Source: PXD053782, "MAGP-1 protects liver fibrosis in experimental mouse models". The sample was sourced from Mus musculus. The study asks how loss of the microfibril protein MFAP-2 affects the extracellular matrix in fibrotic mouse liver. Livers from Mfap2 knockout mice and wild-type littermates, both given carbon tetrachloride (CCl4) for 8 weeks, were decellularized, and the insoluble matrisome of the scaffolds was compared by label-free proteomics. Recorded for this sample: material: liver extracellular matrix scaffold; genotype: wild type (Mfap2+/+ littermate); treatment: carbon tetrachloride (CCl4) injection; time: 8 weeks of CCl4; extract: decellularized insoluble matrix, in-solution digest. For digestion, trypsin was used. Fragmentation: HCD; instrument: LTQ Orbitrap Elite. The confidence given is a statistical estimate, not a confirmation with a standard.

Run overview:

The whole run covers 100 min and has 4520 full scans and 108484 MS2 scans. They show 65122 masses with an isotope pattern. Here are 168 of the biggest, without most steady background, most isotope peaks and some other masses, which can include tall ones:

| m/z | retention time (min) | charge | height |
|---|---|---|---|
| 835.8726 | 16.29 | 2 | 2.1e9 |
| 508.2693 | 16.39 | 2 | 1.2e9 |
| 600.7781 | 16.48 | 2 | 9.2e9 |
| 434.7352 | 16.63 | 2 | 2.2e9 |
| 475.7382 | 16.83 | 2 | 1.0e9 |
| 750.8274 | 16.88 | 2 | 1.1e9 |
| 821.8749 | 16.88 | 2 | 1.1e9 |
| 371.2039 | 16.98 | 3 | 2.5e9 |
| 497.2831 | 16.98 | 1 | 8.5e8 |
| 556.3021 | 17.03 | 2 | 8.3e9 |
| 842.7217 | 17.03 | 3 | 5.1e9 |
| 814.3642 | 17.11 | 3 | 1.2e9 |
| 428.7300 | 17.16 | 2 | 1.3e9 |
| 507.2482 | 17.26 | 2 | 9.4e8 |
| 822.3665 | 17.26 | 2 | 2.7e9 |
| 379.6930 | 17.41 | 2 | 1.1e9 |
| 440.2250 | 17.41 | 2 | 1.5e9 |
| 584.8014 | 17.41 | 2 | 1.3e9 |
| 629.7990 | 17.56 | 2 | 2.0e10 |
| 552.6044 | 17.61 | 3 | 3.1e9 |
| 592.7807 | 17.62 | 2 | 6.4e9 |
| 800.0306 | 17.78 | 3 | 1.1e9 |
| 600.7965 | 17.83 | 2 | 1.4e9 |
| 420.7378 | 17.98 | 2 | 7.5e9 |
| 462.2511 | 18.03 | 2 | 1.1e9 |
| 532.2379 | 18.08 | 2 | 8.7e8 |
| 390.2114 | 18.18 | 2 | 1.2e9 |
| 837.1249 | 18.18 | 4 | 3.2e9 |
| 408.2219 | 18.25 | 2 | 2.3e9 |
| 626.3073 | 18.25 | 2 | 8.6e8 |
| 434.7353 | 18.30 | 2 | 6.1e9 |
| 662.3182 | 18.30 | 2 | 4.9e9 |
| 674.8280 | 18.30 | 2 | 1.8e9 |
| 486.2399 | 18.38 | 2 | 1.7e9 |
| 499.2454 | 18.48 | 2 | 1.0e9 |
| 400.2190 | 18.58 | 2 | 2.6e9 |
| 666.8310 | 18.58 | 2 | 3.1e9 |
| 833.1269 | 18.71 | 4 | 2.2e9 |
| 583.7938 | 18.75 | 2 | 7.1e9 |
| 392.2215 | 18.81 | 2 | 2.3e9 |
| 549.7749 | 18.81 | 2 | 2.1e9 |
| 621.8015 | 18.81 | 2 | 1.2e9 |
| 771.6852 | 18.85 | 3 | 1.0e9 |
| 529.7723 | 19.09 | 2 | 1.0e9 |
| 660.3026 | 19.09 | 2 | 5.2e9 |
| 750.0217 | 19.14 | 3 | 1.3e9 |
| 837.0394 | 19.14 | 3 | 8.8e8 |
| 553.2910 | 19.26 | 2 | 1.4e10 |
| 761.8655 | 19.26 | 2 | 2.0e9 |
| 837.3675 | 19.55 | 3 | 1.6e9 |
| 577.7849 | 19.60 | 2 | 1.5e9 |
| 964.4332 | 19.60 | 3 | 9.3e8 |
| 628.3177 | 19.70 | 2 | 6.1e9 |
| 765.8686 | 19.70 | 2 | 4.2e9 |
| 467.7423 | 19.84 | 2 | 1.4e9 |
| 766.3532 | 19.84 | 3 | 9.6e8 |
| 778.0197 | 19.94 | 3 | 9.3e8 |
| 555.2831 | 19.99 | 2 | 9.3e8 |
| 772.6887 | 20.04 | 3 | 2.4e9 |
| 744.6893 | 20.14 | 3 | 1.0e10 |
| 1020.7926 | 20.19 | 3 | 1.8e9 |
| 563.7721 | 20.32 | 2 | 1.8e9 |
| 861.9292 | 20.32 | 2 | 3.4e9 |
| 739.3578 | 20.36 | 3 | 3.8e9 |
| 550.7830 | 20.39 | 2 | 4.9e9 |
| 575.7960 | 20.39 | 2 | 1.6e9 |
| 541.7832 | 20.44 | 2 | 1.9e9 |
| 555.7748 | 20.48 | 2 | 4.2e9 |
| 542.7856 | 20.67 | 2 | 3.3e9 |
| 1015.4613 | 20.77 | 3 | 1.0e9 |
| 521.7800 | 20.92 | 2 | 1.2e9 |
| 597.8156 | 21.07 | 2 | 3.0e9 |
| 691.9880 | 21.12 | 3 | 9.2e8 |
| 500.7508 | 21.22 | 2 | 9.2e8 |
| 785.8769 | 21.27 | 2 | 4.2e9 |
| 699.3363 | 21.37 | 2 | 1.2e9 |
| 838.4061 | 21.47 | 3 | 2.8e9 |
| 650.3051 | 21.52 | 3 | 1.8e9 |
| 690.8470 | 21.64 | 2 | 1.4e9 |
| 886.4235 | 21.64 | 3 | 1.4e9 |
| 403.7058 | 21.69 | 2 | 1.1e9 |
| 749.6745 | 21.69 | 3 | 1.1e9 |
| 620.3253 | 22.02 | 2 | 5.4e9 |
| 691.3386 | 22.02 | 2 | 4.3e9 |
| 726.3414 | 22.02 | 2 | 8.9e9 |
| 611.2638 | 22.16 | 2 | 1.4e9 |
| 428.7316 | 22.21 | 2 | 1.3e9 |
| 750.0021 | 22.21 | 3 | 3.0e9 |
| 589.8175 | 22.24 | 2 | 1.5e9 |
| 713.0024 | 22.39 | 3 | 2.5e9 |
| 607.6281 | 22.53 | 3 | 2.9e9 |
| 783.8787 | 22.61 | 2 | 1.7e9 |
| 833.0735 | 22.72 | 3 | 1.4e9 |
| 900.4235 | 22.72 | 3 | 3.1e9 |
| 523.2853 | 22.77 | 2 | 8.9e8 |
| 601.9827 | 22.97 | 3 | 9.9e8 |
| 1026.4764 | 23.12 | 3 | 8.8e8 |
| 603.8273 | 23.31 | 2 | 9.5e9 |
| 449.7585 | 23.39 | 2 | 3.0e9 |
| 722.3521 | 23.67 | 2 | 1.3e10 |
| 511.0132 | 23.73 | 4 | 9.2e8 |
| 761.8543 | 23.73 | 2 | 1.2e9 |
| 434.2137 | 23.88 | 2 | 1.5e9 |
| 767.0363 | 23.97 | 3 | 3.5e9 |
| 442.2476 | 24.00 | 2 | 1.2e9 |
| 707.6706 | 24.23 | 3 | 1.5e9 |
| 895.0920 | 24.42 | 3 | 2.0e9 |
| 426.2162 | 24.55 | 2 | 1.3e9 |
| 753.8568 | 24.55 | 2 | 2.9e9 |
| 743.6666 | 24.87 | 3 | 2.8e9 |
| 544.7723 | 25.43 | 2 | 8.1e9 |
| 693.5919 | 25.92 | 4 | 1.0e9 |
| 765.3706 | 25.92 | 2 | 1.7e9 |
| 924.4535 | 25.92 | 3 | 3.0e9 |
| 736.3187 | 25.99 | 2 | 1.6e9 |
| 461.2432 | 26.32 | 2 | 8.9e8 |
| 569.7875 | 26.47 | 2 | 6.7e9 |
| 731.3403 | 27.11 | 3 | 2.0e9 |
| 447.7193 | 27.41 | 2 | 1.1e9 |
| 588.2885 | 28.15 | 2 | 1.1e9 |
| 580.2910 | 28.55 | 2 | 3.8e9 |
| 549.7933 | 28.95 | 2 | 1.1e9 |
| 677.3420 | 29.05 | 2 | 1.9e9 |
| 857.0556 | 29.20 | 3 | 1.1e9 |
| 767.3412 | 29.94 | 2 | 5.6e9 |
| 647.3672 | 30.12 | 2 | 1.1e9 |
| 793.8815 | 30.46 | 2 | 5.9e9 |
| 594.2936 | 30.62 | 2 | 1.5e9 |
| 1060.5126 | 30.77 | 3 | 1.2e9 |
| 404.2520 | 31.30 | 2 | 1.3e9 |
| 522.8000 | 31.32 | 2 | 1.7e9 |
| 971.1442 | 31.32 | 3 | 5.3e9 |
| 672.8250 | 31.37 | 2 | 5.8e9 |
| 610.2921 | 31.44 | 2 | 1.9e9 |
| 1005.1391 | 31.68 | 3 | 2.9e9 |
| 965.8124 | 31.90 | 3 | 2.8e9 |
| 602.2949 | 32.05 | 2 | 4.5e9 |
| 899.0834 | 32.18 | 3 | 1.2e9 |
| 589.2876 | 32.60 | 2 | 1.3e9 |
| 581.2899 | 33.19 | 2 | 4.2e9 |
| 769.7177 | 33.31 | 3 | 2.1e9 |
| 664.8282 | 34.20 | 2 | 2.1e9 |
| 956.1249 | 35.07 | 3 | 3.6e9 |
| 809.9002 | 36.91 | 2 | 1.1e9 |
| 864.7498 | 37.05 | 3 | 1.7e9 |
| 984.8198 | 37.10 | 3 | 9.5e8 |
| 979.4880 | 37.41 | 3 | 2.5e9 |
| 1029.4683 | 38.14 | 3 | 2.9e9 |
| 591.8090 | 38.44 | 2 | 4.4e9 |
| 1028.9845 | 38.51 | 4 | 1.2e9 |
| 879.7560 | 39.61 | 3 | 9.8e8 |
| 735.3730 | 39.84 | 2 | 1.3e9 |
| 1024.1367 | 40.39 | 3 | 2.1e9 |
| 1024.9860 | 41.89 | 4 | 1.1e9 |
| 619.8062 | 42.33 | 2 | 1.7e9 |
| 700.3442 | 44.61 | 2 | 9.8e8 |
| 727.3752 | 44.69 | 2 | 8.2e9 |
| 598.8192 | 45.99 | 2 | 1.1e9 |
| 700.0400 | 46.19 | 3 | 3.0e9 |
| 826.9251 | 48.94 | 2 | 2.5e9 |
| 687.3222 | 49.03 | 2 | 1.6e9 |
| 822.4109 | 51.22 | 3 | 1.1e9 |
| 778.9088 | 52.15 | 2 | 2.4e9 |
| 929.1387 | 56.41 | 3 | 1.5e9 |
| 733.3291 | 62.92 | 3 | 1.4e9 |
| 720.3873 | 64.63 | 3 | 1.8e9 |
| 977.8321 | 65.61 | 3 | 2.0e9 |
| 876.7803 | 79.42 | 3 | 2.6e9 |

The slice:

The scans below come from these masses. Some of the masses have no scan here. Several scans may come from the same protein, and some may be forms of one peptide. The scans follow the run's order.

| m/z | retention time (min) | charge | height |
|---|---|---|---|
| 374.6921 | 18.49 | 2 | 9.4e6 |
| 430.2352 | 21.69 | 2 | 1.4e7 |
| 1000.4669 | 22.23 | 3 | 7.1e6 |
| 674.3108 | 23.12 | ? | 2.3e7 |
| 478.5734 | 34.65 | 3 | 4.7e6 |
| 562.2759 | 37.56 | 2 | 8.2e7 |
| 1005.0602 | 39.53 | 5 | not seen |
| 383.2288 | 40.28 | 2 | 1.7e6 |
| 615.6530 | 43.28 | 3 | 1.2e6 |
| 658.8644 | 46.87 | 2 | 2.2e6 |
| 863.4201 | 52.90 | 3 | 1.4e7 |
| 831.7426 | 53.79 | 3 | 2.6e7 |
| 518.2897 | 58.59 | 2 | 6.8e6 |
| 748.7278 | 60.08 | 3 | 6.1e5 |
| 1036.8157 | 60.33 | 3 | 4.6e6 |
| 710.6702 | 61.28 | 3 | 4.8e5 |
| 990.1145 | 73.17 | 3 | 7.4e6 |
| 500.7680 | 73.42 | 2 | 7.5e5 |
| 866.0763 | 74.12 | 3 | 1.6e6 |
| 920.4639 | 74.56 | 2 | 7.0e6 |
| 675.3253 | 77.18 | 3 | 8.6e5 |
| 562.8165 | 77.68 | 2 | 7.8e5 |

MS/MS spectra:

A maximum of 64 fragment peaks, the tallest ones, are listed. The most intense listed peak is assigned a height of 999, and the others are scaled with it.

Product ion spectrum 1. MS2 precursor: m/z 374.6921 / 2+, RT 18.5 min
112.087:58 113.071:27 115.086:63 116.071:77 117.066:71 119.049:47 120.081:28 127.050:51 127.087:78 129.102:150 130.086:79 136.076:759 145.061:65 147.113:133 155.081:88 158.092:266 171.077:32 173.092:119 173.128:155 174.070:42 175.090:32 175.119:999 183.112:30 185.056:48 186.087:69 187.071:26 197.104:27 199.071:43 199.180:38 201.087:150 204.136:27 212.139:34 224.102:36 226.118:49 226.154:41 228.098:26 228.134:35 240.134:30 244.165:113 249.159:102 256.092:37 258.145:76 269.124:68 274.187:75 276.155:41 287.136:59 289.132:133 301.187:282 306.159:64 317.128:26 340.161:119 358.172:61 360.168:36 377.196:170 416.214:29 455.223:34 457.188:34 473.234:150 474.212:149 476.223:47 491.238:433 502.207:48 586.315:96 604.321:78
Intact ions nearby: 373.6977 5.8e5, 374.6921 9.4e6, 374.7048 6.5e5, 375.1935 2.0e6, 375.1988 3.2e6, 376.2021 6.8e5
Fragment matches: {"Imm-R-NH3": 112.087, "a2+": 117.066, "b2-H2O+": 127.050, "b2+": 145.061, "y1-NH3+": 158.092, "y1+": 175.119, "b3-H2O+": 240.134, "b3+": 258.145, "y2-NH3+": 289.132, "y2+": 306.159, "NAM internal": 317.128, "y3-NH3+": 360.168, "y3+": 377.196, "y4-NH3+": 474.212, "y4+": 491.238, "y5+": 604.321}
Suggested sequence: GSINAMR (95%)
From: Glutathione S-transferase kappa 1 (Gstk1, Q9DCM2)

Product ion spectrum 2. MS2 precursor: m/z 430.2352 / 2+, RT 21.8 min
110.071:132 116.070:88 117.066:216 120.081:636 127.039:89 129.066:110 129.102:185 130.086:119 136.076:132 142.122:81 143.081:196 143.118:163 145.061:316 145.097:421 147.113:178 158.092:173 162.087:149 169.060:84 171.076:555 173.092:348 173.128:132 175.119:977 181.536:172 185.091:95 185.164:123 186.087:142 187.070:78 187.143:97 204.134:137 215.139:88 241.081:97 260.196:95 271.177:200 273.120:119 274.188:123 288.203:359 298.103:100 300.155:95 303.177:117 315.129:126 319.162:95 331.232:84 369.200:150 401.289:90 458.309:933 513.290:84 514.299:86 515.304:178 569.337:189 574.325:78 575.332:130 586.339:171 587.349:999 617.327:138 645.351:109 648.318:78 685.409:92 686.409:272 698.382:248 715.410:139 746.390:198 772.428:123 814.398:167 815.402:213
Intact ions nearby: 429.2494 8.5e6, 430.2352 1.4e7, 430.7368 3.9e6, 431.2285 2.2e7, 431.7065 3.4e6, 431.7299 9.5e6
Fragment matches: {"a2+": 117.066, "b2+": 145.061, "y1-NH3+": 158.092, "y1+": 175.119, "y2-NH3+": 271.177, "b3+": 273.120, "y2+": 288.203, "EGI internal": 300.155, "GQE internal": 315.129, "y3+": 401.289, "y4+": 458.309, "y5-H2O+": 569.337, "y5+": 587.349, "y6-NH3+": 698.382, "y6+": 715.410, "y7+": 772.428}
Suggested sequence: SGQEGILR (99%)
From: 2-oxo-4-hydroxy-4-carboxy-5-ureidoimidazoline decarboxylase (Urad, Q283N4)

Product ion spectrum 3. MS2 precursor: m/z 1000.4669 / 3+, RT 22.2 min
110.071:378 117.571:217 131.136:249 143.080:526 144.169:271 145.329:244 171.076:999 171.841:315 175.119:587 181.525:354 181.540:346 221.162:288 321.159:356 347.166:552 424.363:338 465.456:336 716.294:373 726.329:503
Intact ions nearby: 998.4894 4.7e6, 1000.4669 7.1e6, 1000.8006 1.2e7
Fragment matches: no ion series assigned
Suggested sequence: no confident match

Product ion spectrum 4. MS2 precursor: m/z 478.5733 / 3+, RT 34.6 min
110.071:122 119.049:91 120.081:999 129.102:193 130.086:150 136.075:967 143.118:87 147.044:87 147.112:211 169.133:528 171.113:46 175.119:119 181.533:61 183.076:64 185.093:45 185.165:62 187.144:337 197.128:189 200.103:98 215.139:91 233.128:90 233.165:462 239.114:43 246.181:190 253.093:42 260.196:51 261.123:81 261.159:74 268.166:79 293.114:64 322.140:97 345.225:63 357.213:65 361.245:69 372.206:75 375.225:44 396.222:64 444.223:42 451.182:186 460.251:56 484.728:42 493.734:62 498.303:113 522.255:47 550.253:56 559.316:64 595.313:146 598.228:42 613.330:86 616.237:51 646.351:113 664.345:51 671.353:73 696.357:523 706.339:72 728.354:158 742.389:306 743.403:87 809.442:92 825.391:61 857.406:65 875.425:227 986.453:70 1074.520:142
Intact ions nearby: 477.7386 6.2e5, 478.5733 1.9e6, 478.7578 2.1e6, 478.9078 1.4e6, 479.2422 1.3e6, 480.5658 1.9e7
Fragment matches: {"Imm-H": 110.071, "Imm-F": 120.081, "y1-H2O+": 129.102, "y1-NH3+": 130.086, "Imm-Y": 136.075, "VA-CO internal": 143.118, "y1+": 147.112, "PV-CO internal": 169.133, "VA internal": 171.113, "TL-CO internal": 187.144, "PV internal": 197.128, "AQ internal": 200.103, "TL internal": 215.139, "a2+": 233.128, "HT internal": 239.114, "DH internal": 253.093, "y2+": 260.196, "b2+": 261.123, "PVA internal": 268.166, "y3+": 361.245, "PVAQ internal": 396.222, "y8-NH3++": 493.734, "y4+": 498.303, "y5+": 613.330, "y6+": 728.354, "y7-H2O+": 857.406, "y7+": 875.425, "y8-NH3+": 986.453, "y9+": 1074.520}
Suggested sequence: YPVAQFDDHTLK (99%)
From: Plasma protease C1 inhibitor (Serping1, P97290)

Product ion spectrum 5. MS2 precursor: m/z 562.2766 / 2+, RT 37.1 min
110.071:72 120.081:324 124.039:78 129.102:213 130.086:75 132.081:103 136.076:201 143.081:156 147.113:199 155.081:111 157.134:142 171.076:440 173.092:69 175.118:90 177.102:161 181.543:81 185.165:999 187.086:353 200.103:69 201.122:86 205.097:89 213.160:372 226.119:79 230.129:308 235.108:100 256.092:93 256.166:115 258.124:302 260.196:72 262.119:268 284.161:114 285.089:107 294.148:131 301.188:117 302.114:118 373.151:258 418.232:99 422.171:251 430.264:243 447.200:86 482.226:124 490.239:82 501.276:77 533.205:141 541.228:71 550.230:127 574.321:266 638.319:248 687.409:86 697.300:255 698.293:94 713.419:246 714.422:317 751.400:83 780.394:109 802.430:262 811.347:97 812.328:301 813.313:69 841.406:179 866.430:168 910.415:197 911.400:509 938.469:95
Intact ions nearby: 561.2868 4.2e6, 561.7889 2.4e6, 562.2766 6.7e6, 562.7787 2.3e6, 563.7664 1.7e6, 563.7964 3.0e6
Fragment matches: {"y1-H2O+": 129.102, "y1-NH3+": 130.086, "y1+": 147.113, "a2+": 230.129, "b2+": 258.124, "y2+": 294.148, "b3+": 373.151, "y4-CH4SO+": 418.232, "y4+": 482.226, "y6-CH4SO+": 574.321, "y6+": 638.319, "y7+": 751.400, "y8-CH4SO+": 802.430, "y8+": 866.430}
Suggested sequence: AWDIGVSTM(+15.99)K (99%)
From: Peptidyl-prolyl cis-trans isomerase FKBP5 (Fkbp5, Q64378)

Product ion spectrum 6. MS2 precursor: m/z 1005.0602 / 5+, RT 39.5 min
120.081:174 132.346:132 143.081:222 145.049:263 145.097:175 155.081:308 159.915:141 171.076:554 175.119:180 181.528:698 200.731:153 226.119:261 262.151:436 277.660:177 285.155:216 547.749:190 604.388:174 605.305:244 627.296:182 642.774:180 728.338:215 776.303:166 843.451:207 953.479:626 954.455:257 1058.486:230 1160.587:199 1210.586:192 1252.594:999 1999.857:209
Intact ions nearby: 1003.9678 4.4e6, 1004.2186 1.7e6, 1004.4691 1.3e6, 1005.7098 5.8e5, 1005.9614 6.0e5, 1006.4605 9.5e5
Fragment matches: no ion series assigned
Suggested sequence: unassigned

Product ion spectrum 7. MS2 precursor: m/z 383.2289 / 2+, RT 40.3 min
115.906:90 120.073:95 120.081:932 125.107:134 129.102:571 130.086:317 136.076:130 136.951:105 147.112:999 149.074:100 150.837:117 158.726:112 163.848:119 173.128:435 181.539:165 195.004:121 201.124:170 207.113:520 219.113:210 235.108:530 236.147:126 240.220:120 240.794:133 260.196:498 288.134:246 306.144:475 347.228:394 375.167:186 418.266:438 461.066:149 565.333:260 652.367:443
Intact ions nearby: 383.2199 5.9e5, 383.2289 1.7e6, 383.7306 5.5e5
Fragment matches: {"Imm-F": 120.081, "y1-H2O+": 129.102, "y1-NH3+": 130.086, "y1+": 147.112, "a2+": 173.128, "b2+": 201.124, "SF-CO internal": 207.113, "FA internal": 219.113, "SF internal": 235.108, "y2+": 260.196, "SFA-H2O internal": 288.134, "SFA internal": 306.144, "y3+": 347.228, "y4+": 418.266, "y5+": 565.333, "y6+": 652.367}
Suggested sequence: LSFASLK (99%)
From: Complement decay-accelerating factor, GPI-anchored (Cd55, Q61475) (or a close relative)

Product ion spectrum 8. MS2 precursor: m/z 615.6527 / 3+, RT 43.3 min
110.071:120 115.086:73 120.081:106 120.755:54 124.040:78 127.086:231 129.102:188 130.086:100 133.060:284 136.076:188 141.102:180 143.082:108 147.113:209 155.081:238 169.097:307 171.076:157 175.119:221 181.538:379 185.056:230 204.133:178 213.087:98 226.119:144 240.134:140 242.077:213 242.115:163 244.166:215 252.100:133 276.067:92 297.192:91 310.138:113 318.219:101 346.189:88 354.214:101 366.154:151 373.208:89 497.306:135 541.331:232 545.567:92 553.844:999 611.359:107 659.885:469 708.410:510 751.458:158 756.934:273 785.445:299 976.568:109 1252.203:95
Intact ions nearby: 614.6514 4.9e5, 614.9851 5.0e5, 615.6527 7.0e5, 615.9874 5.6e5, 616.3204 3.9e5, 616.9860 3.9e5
Fragment matches: {"y1+": 175.119, "b2+": 276.067, "PPD internal": 310.138, "y9++": 497.306, "y10++": 553.844, "y11++": 611.359, "y12++": 659.885, "y13++": 708.410, "y14++": 756.934, "y15++": 785.445, "y9-NH3+": 976.568}
Suggested sequence: DC(+57.02)GPPPDIPNARPILGR (99%)
From: Complement decay-accelerating factor, GPI-anchored (Cd55, Q61475) (or a close relative)

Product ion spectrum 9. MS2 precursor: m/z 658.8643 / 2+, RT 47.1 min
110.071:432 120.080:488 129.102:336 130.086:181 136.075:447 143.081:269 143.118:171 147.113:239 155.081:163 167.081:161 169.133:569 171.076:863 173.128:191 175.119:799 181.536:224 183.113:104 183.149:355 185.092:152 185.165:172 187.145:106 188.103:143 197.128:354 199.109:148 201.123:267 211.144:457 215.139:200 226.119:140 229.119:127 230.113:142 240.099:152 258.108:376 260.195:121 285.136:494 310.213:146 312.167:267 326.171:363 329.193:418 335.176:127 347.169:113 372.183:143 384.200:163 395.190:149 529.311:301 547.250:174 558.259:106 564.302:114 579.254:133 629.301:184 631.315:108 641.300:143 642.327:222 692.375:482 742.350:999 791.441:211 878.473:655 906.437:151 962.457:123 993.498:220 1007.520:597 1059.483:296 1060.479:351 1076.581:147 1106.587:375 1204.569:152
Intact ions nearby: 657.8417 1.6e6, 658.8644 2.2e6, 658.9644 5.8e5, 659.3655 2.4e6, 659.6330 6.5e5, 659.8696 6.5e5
Fragment matches: {"Imm-Y": 136.075, "y1+": 175.119, "a2+": 183.149, "b2+": 211.144, "b3+": 310.213, "y3-NH3+": 312.167, "PVE internal": 326.171, "y3+": 329.193, "y5+": 529.311, "y6+": 692.375, "y7+": 791.441, "y8+": 878.473, "y9+": 1007.520, "y10+": 1106.587}
Suggested sequence: LPVESVYSIPGR (99%)
From: Elongation factor Tu, mitochondrial (Tufm, Q8BFR5)

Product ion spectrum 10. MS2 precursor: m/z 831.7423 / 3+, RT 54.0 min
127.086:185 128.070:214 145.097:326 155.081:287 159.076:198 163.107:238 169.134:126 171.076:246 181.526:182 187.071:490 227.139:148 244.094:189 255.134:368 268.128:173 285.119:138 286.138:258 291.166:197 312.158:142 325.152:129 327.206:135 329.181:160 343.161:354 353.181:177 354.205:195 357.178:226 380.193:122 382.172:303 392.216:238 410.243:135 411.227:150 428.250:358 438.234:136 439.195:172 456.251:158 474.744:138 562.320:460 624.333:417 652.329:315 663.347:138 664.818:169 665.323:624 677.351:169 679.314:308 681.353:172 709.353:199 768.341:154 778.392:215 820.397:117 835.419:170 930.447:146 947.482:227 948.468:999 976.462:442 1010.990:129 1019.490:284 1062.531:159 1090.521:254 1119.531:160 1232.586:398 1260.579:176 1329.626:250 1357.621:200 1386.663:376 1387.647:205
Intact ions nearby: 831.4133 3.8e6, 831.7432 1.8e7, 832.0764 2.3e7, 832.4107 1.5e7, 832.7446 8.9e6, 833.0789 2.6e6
Fragment matches: no ion series assigned
Suggested sequence: not identified

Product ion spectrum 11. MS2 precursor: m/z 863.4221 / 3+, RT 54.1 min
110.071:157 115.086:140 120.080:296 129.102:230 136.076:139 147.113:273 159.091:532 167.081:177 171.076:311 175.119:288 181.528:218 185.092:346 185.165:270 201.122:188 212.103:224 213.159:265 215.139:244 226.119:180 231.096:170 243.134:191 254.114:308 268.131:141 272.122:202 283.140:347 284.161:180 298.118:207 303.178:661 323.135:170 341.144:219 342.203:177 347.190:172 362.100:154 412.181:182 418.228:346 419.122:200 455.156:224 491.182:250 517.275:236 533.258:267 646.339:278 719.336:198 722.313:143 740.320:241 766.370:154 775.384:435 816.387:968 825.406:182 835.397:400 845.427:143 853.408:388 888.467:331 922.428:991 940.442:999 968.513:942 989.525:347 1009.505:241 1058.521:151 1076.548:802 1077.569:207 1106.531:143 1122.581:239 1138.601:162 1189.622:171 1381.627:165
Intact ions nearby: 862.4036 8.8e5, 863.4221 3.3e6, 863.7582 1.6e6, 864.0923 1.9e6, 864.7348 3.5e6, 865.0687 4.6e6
Fragment matches: {"Imm-H": 110.071, "y1-H2O+": 129.102, "y1+": 147.113, "SPS-H2O internal": 254.114, "SPS internal": 272.122, "y3+": 347.190, "y4+": 418.228, "y5+": 533.258, "y6+": 646.339, "b7-H2O+": 722.313, "b7+": 740.320, "y7+": 775.384, "a8+": 825.406, "b8-H2O+": 835.397, "b8+": 853.408, "y8+": 888.467, "b9-H2O+": 922.428, "b9+": 940.442, "y9+": 989.525, "y10-H2O+": 1058.521, "y10+": 1076.548, "b11-H2O+": 1106.531, "y11+": 1189.622, "b14-H2O+": 1381.627}
Suggested sequence: VVSHDDSLSPSSSTLSTLELDAAEK (99%)
From: Myocardin-related transcription factor B (Mrtfb, P59759)

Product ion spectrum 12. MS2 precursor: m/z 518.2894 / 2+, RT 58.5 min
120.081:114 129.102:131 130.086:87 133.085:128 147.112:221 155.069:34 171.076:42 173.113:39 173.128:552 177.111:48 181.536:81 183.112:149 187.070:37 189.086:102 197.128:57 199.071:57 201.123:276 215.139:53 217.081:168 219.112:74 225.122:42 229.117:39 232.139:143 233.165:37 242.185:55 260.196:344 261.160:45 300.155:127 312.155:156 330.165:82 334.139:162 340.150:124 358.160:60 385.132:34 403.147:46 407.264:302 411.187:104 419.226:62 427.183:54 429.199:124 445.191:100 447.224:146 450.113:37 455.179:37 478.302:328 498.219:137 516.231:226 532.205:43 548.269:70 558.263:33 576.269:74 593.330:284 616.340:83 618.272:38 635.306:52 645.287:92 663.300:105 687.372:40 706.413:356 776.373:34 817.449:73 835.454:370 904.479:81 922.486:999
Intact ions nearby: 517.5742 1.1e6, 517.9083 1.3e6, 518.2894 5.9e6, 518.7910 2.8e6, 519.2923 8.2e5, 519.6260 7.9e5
Fragment matches: {"Imm-F": 120.081, "y1-H2O+": 129.102, "y1-NH3+": 130.086, "y1+": 147.112, "a2+": 173.128, "b2-H2O+": 183.112, "DA internal": 187.070, "SE-CO internal": 189.086, "SE-H2O internal": 199.071, "b2+": 201.123, "SE internal": 217.081, "AF internal": 219.112, "LD internal": 229.117, "FL-CO internal": 233.165, "y2-H2O+": 242.185, "y2+": 260.196, "FL internal": 261.160, "LDA internal": 300.155, "b3-H2O+": 312.155, "b3+": 330.165, "DAF internal": 334.139, "ELD-H2O internal": 340.150, "ELD internal": 358.160, "y3+": 407.264, "ELDA internal": 429.199, "SELD internal": 445.191, "LDAF internal": 447.224, "y4+": 478.302, "y5+": 593.330, "y6+": 706.413, "b7+": 776.373, "y7-H2O+": 817.449, "y7+": 835.454, "y8-H2O+": 904.479, "y8+": 922.486}
Suggested sequence: ISELDAFLK (99%)
From: Proteasome activator complex subunit 1 (Psme1, P97371)

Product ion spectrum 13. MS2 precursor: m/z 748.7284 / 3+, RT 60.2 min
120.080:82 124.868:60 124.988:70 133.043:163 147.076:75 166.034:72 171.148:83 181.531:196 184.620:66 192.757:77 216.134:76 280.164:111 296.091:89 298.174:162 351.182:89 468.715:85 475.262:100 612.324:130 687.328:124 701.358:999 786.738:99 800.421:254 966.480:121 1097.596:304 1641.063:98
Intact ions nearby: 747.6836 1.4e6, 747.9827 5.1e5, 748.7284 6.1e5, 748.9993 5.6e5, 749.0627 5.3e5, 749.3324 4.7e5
Fragment matches: {"PSL-H2O internal": 280.164, "PSL internal": 298.174, "y6++": 351.182, "y4+": 475.262, "b7-H2O+": 687.328, "y6+": 701.358, "y7+": 800.421, "y10+": 1097.596}
Suggested sequence: QLSTSTSILTDPSLVPEQATR (60%)
From: Carbohydrate-responsive element-binding protein (Mlxipl, Q99MZ3), if the peptide is right

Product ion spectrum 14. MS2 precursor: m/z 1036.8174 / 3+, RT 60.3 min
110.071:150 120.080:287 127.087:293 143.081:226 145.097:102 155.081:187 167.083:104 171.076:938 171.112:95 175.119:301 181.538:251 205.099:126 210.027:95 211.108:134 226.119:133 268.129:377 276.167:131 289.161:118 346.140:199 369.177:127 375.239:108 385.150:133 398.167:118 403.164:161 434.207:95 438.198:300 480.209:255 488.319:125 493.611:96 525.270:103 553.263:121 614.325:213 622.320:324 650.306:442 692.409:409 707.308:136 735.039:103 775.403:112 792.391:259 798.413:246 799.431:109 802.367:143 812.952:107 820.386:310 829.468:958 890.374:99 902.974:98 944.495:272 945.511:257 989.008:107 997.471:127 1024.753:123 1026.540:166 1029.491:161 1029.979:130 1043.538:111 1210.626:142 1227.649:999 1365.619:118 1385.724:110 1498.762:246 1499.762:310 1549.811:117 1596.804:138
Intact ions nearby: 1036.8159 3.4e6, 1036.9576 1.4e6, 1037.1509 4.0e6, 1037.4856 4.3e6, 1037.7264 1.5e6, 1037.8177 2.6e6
Fragment matches: no ion series assigned
Suggested sequence: not identified

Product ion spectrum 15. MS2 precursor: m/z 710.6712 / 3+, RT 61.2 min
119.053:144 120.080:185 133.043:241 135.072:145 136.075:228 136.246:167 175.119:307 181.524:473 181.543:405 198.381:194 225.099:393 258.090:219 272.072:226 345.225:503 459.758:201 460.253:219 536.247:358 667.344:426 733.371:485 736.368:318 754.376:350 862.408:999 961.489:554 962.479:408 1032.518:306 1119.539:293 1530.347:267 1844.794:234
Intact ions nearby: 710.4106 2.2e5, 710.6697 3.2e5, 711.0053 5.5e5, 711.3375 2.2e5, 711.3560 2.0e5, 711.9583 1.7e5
Fragment matches: {"Imm-C(cam)": 133.043, "y1+": 175.119, "b2+": 225.099, "PC(+57.02) internal": 258.090, "y3+": 345.225, "y4+": 460.253, "b5-H2O+": 536.247, "b6+": 667.344, "y6+": 733.371, "b7-H2O+": 736.368, "b7+": 754.376, "y7+": 862.408, "y8+": 961.489, "y9+": 1032.518, "y10+": 1119.539}
Suggested sequence: SHESLLSPC(+57.02)SAVEC(+57.02)LDLGR (99%)
From: RAS protein activator like 2 (Rasal2, E9PW37)

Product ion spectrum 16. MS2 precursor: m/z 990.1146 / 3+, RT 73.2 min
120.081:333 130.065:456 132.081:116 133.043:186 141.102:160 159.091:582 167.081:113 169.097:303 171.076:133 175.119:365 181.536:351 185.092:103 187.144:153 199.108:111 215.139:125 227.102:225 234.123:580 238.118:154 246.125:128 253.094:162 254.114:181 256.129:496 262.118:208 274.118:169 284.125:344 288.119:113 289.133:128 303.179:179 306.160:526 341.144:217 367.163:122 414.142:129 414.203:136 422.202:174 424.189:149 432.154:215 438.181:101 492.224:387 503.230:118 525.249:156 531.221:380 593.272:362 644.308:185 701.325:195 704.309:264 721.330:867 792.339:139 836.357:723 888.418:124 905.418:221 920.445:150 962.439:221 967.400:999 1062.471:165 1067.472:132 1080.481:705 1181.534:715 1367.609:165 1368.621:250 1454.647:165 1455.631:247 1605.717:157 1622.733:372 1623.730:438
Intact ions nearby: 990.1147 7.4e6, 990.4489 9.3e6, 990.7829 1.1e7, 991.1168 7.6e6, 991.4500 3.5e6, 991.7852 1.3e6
Fragment matches: {"Imm-F": 120.081, "Imm-C(cam)": 133.043, "PA-CO internal": 141.102, "Imm-W": 159.091, "PS-H2O internal": 167.081, "PA internal": 169.097, "y1+": 175.119, "PS internal": 185.092, "TL-CO internal": 187.144, "TP internal": 199.108, "TL internal": 215.139, "PE internal": 227.102, "a2+": 234.123, "GTP-H2O internal": 238.118, "SW-CO internal": 246.125, "GTP internal": 256.129, "b2+": 262.118, "SW internal": 274.118, "GPE internal": 284.125, "EGT internal": 288.119, "y2-NH3+": 289.133, "y2+": 306.160, "GPEG internal": 341.144, "PSSC(+57.02) internal": 432.154, "y4+": 492.224, "PSSC(+57.02)V internal": 531.221, "y5+": 593.272, "PSSC(+57.02)VL internal": 644.308, "y6-NH3+": 704.309, "y6+": 721.330, "b7+": 792.339, "y7+": 836.357, "b8+": 905.418, "b9+": 962.439, "y8+": 967.400, "y9-H2O+": 1062.471, "y9+": 1080.481, "y10+": 1181.534, "y11+": 1367.609, "y11+ isotope": 1368.621, "y12+": 1454.647, "y14-NH3+": 1605.717, "y14+": 1622.733, "y14+ isotope": 1623.730}
Suggested sequence: NFPSSC(+57.02)VLGPEGTPASWTLMDQTGEMR (99%)
From: Glycine N-acyltransferase (Glyat, Q91XE0)

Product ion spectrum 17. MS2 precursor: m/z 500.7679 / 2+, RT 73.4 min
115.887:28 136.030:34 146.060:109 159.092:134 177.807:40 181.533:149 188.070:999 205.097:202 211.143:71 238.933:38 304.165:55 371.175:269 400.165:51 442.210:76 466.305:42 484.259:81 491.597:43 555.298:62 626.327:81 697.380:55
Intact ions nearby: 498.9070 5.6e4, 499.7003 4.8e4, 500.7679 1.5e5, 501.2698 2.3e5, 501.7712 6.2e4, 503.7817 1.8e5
Fragment matches: {"Imm-W": 159.092, "y1+": 205.097, "y2+": 304.165, "b3+": 371.175, "PLIAA internal": 466.305, "b4+": 484.259, "b5+": 555.298, "b6+": 626.327, "b7+": 697.380}
Suggested sequence: C(+57.02)PLIAAAVW (99%)
From: 2-oxo-4-hydroxy-4-carboxy-5-ureidoimidazoline decarboxylase (Urad, Q283N4)

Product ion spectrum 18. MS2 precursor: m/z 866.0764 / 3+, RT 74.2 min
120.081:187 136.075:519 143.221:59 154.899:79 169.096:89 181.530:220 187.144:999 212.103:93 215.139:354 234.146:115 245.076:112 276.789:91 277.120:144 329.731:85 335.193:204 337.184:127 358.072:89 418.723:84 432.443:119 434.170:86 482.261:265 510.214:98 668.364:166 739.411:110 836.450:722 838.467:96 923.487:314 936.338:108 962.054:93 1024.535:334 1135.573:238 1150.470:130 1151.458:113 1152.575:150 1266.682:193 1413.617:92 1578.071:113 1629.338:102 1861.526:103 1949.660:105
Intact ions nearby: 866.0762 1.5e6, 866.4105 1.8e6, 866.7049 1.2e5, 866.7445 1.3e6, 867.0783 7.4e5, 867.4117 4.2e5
Fragment matches: {"Imm-F": 120.081, "Imm-Y": 136.075, "PA internal": 169.096, "a2+": 187.144, "b2+": 215.139, "y2+": 234.146, "ED internal": 245.076, "FE internal": 277.120, "y3+": 335.193, "SMNT internal": 434.170, "y4+": 482.261, "y6+": 668.364, "y7+": 739.411, "y8+": 836.450, "y9+": 923.487, "y10+": 1024.535, "y11-NH3+": 1135.573, "b10-H2O+": 1150.470, "b10-NH3+": 1151.458}
Suggested sequence: TIEDFESMNTYLQTSPASVFTSK (90%)
From: Arylamine N-acetyltransferase 2 (Nat2, P50295)

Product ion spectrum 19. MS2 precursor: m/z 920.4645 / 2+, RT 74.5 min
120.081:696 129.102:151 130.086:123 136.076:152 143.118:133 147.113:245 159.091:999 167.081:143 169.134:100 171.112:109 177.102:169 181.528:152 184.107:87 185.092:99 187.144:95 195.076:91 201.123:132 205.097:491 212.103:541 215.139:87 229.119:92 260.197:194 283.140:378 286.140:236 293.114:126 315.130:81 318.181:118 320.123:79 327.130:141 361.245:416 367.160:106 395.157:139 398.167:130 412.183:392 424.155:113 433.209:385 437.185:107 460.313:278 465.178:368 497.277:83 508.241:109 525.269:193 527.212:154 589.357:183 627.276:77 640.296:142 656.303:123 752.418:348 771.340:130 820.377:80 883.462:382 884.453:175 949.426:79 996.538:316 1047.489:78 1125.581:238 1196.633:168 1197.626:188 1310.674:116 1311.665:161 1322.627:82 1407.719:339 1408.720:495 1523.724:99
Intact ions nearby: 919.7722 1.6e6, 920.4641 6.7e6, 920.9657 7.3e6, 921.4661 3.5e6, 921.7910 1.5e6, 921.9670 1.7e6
Fragment matches: {"Imm-F": 120.081, "y1-H2O+": 129.102, "y1-NH3+": 130.086, "Imm-Y": 136.076, "GI-CO internal": 143.118, "y1+": 147.113, "GI internal": 171.112, "a2+": 177.102, "PN-CO internal": 184.107, "TL-CO internal": 187.144, "VT internal": 201.123, "b2+": 205.097, "PN internal": 212.103, "TL internal": 215.139, "ID internal": 229.119, "y2+": 260.197, "PNA internal": 283.140, "GID internal": 286.140, "YE internal": 293.114, "NAE internal": 315.130, "b3+": 318.181, "DPN internal": 327.130, "y3+": 361.245, "DPNA internal": 398.167, "PNAE internal": 412.183, "MYE internal": 424.155, "b4+": 433.209, "y4+": 460.313, "PNAEL internal": 525.269, "y5+": 589.357, "b6-NH3+": 627.276, "PNAELM internal": 656.303, "y6+": 752.418, "y7+": 883.462, "y8+": 996.538, "y9+": 1125.581, "y10+": 1196.633, "y10+ isotope": 1197.626, "y11+": 1310.674, "y12+": 1407.719, "y12+ isotope": 1408.720}
Suggested sequence: FGIDPNAELMYEVTLK (99%)
From: Peptidyl-prolyl cis-trans isomerase FKBP5 (Fkbp5, Q64378)

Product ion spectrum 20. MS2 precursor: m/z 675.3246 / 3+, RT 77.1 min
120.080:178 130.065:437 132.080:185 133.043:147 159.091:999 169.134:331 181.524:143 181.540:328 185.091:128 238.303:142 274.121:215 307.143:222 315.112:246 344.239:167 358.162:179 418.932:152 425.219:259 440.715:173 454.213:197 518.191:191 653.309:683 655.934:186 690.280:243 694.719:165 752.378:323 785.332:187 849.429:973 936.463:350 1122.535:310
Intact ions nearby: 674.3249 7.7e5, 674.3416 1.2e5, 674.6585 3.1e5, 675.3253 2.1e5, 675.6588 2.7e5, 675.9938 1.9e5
Fragment matches: {"Imm-F": 120.080, "Imm-C(cam)": 133.043, "Imm-W": 159.091, "SP internal": 185.091, "C(+57.02)L internal": 274.121, "y2+": 307.143, "b3-H2O+": 315.112, "LED internal": 358.162, "y7++": 425.219, "y3+": 454.213, "C(+57.02)LED internal": 518.191, "y5+": 653.309, "b6+": 690.280, "y6+": 752.378, "y7+": 849.429, "y8+": 936.463, "y9+": 1122.535}
Suggested sequence: ATC(+57.02)LEDLVWSPVAQFC(+57.02)K (99%)
From: Complement decay-accelerating factor, GPI-anchored (Cd55, Q61475)

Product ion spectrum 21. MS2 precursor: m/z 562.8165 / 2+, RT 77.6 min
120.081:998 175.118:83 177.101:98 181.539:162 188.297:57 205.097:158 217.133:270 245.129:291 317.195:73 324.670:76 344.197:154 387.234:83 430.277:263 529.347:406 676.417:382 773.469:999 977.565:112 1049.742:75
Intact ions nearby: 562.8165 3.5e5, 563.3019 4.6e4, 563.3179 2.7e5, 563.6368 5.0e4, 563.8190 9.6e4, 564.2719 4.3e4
Fragment matches: {"Imm-F": 120.081, "y1+": 175.118, "a2+": 177.101, "b2+": 205.097, "FP-CO internal": 217.133, "FP internal": 245.129, "y3+": 317.195, "PFV internal": 344.197, "y7++": 387.234, "y4+": 430.277, "y5+": 529.347, "y6+": 676.417, "y7+": 773.469, "y9+": 977.565}
Suggested sequence: FGFPFVLAAR (99%)
From: 2-oxo-4-hydroxy-4-carboxy-5-ureidoimidazoline decarboxylase (Urad, Q283N4)

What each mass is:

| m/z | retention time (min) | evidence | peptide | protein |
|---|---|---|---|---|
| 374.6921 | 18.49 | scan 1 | GSINAMR | Gstk1 |
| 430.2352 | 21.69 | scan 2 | SGQEGILR | Urad |
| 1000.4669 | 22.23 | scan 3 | unknown | - |
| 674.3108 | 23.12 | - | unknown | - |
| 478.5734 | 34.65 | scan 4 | YPVAQFDDHTLK | Serping1 |
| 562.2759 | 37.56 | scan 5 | AWDIGVSTM(+15.99)K | Fkbp5 |
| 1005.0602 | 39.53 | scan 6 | unknown | - |
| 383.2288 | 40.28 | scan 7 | LSFASLK | Cd55 (or a close relative) |
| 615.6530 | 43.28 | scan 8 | DC(+57.02)GPPPDIPNARPILGR | Cd55 (or a close relative) |
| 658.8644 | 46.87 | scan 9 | LPVESVYSIPGR | Tufm |
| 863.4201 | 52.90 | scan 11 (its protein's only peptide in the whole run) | VVSHDDSLSPSSSTLSTLELDAAEK | Mrtfb (rests on one peptide) |
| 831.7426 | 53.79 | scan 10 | unknown | - |
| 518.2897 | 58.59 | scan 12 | ISELDAFLK | Psme1 |
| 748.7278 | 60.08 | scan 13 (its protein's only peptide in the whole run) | QLSTSTSILTDPSLVPEQATR (uncertain) | Mlxipl, if the peptide is right (rests on one peptide) |
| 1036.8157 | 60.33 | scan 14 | unknown | - |
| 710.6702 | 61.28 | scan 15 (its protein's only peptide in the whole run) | SHESLLSPC(+57.02)SAVEC(+57.02)LDLGR | Rasal2 (rests on one peptide) |
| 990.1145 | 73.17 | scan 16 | NFPSSC(+57.02)VLGPEGTPASWTLMDQTGEMR | Glyat |
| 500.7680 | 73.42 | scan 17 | C(+57.02)PLIAAAVW | Urad |
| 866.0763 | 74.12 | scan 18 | TIEDFESMNTYLQTSPASVFTSK | Nat2 |
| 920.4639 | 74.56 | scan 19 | FGIDPNAELMYEVTLK | Fkbp5 |
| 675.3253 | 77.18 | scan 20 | ATC(+57.02)LEDLVWSPVAQFC(+57.02)K | Cd55 |
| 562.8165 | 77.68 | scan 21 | FGFPFVLAAR | Urad |

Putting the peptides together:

- Scans 2, 17 and 21: 3 peptides of 2-oxo-4-hydroxy-4-carboxy-5-ureidoimidazoline decarboxylase (Urad, Q283N4). These scans cover residues 25-33, 58-65 and 115-124 of its 178 residues.
- Scans 5 and 19: 2 peptides of Peptidyl-prolyl cis-trans isomerase FKBP5 (Fkbp5, Q64378). These scans cover residues 89-98 and 233-248 of its 456 residues.
- Scans 7, 8 and 20: 3 peptides of Complement decay-accelerating factor, GPI-anchored (Cd55, Q61475). These scans cover residues 35-51, 104-110 and 143-159 of its 390 residues. 2 of the peptides could also come from a close relative.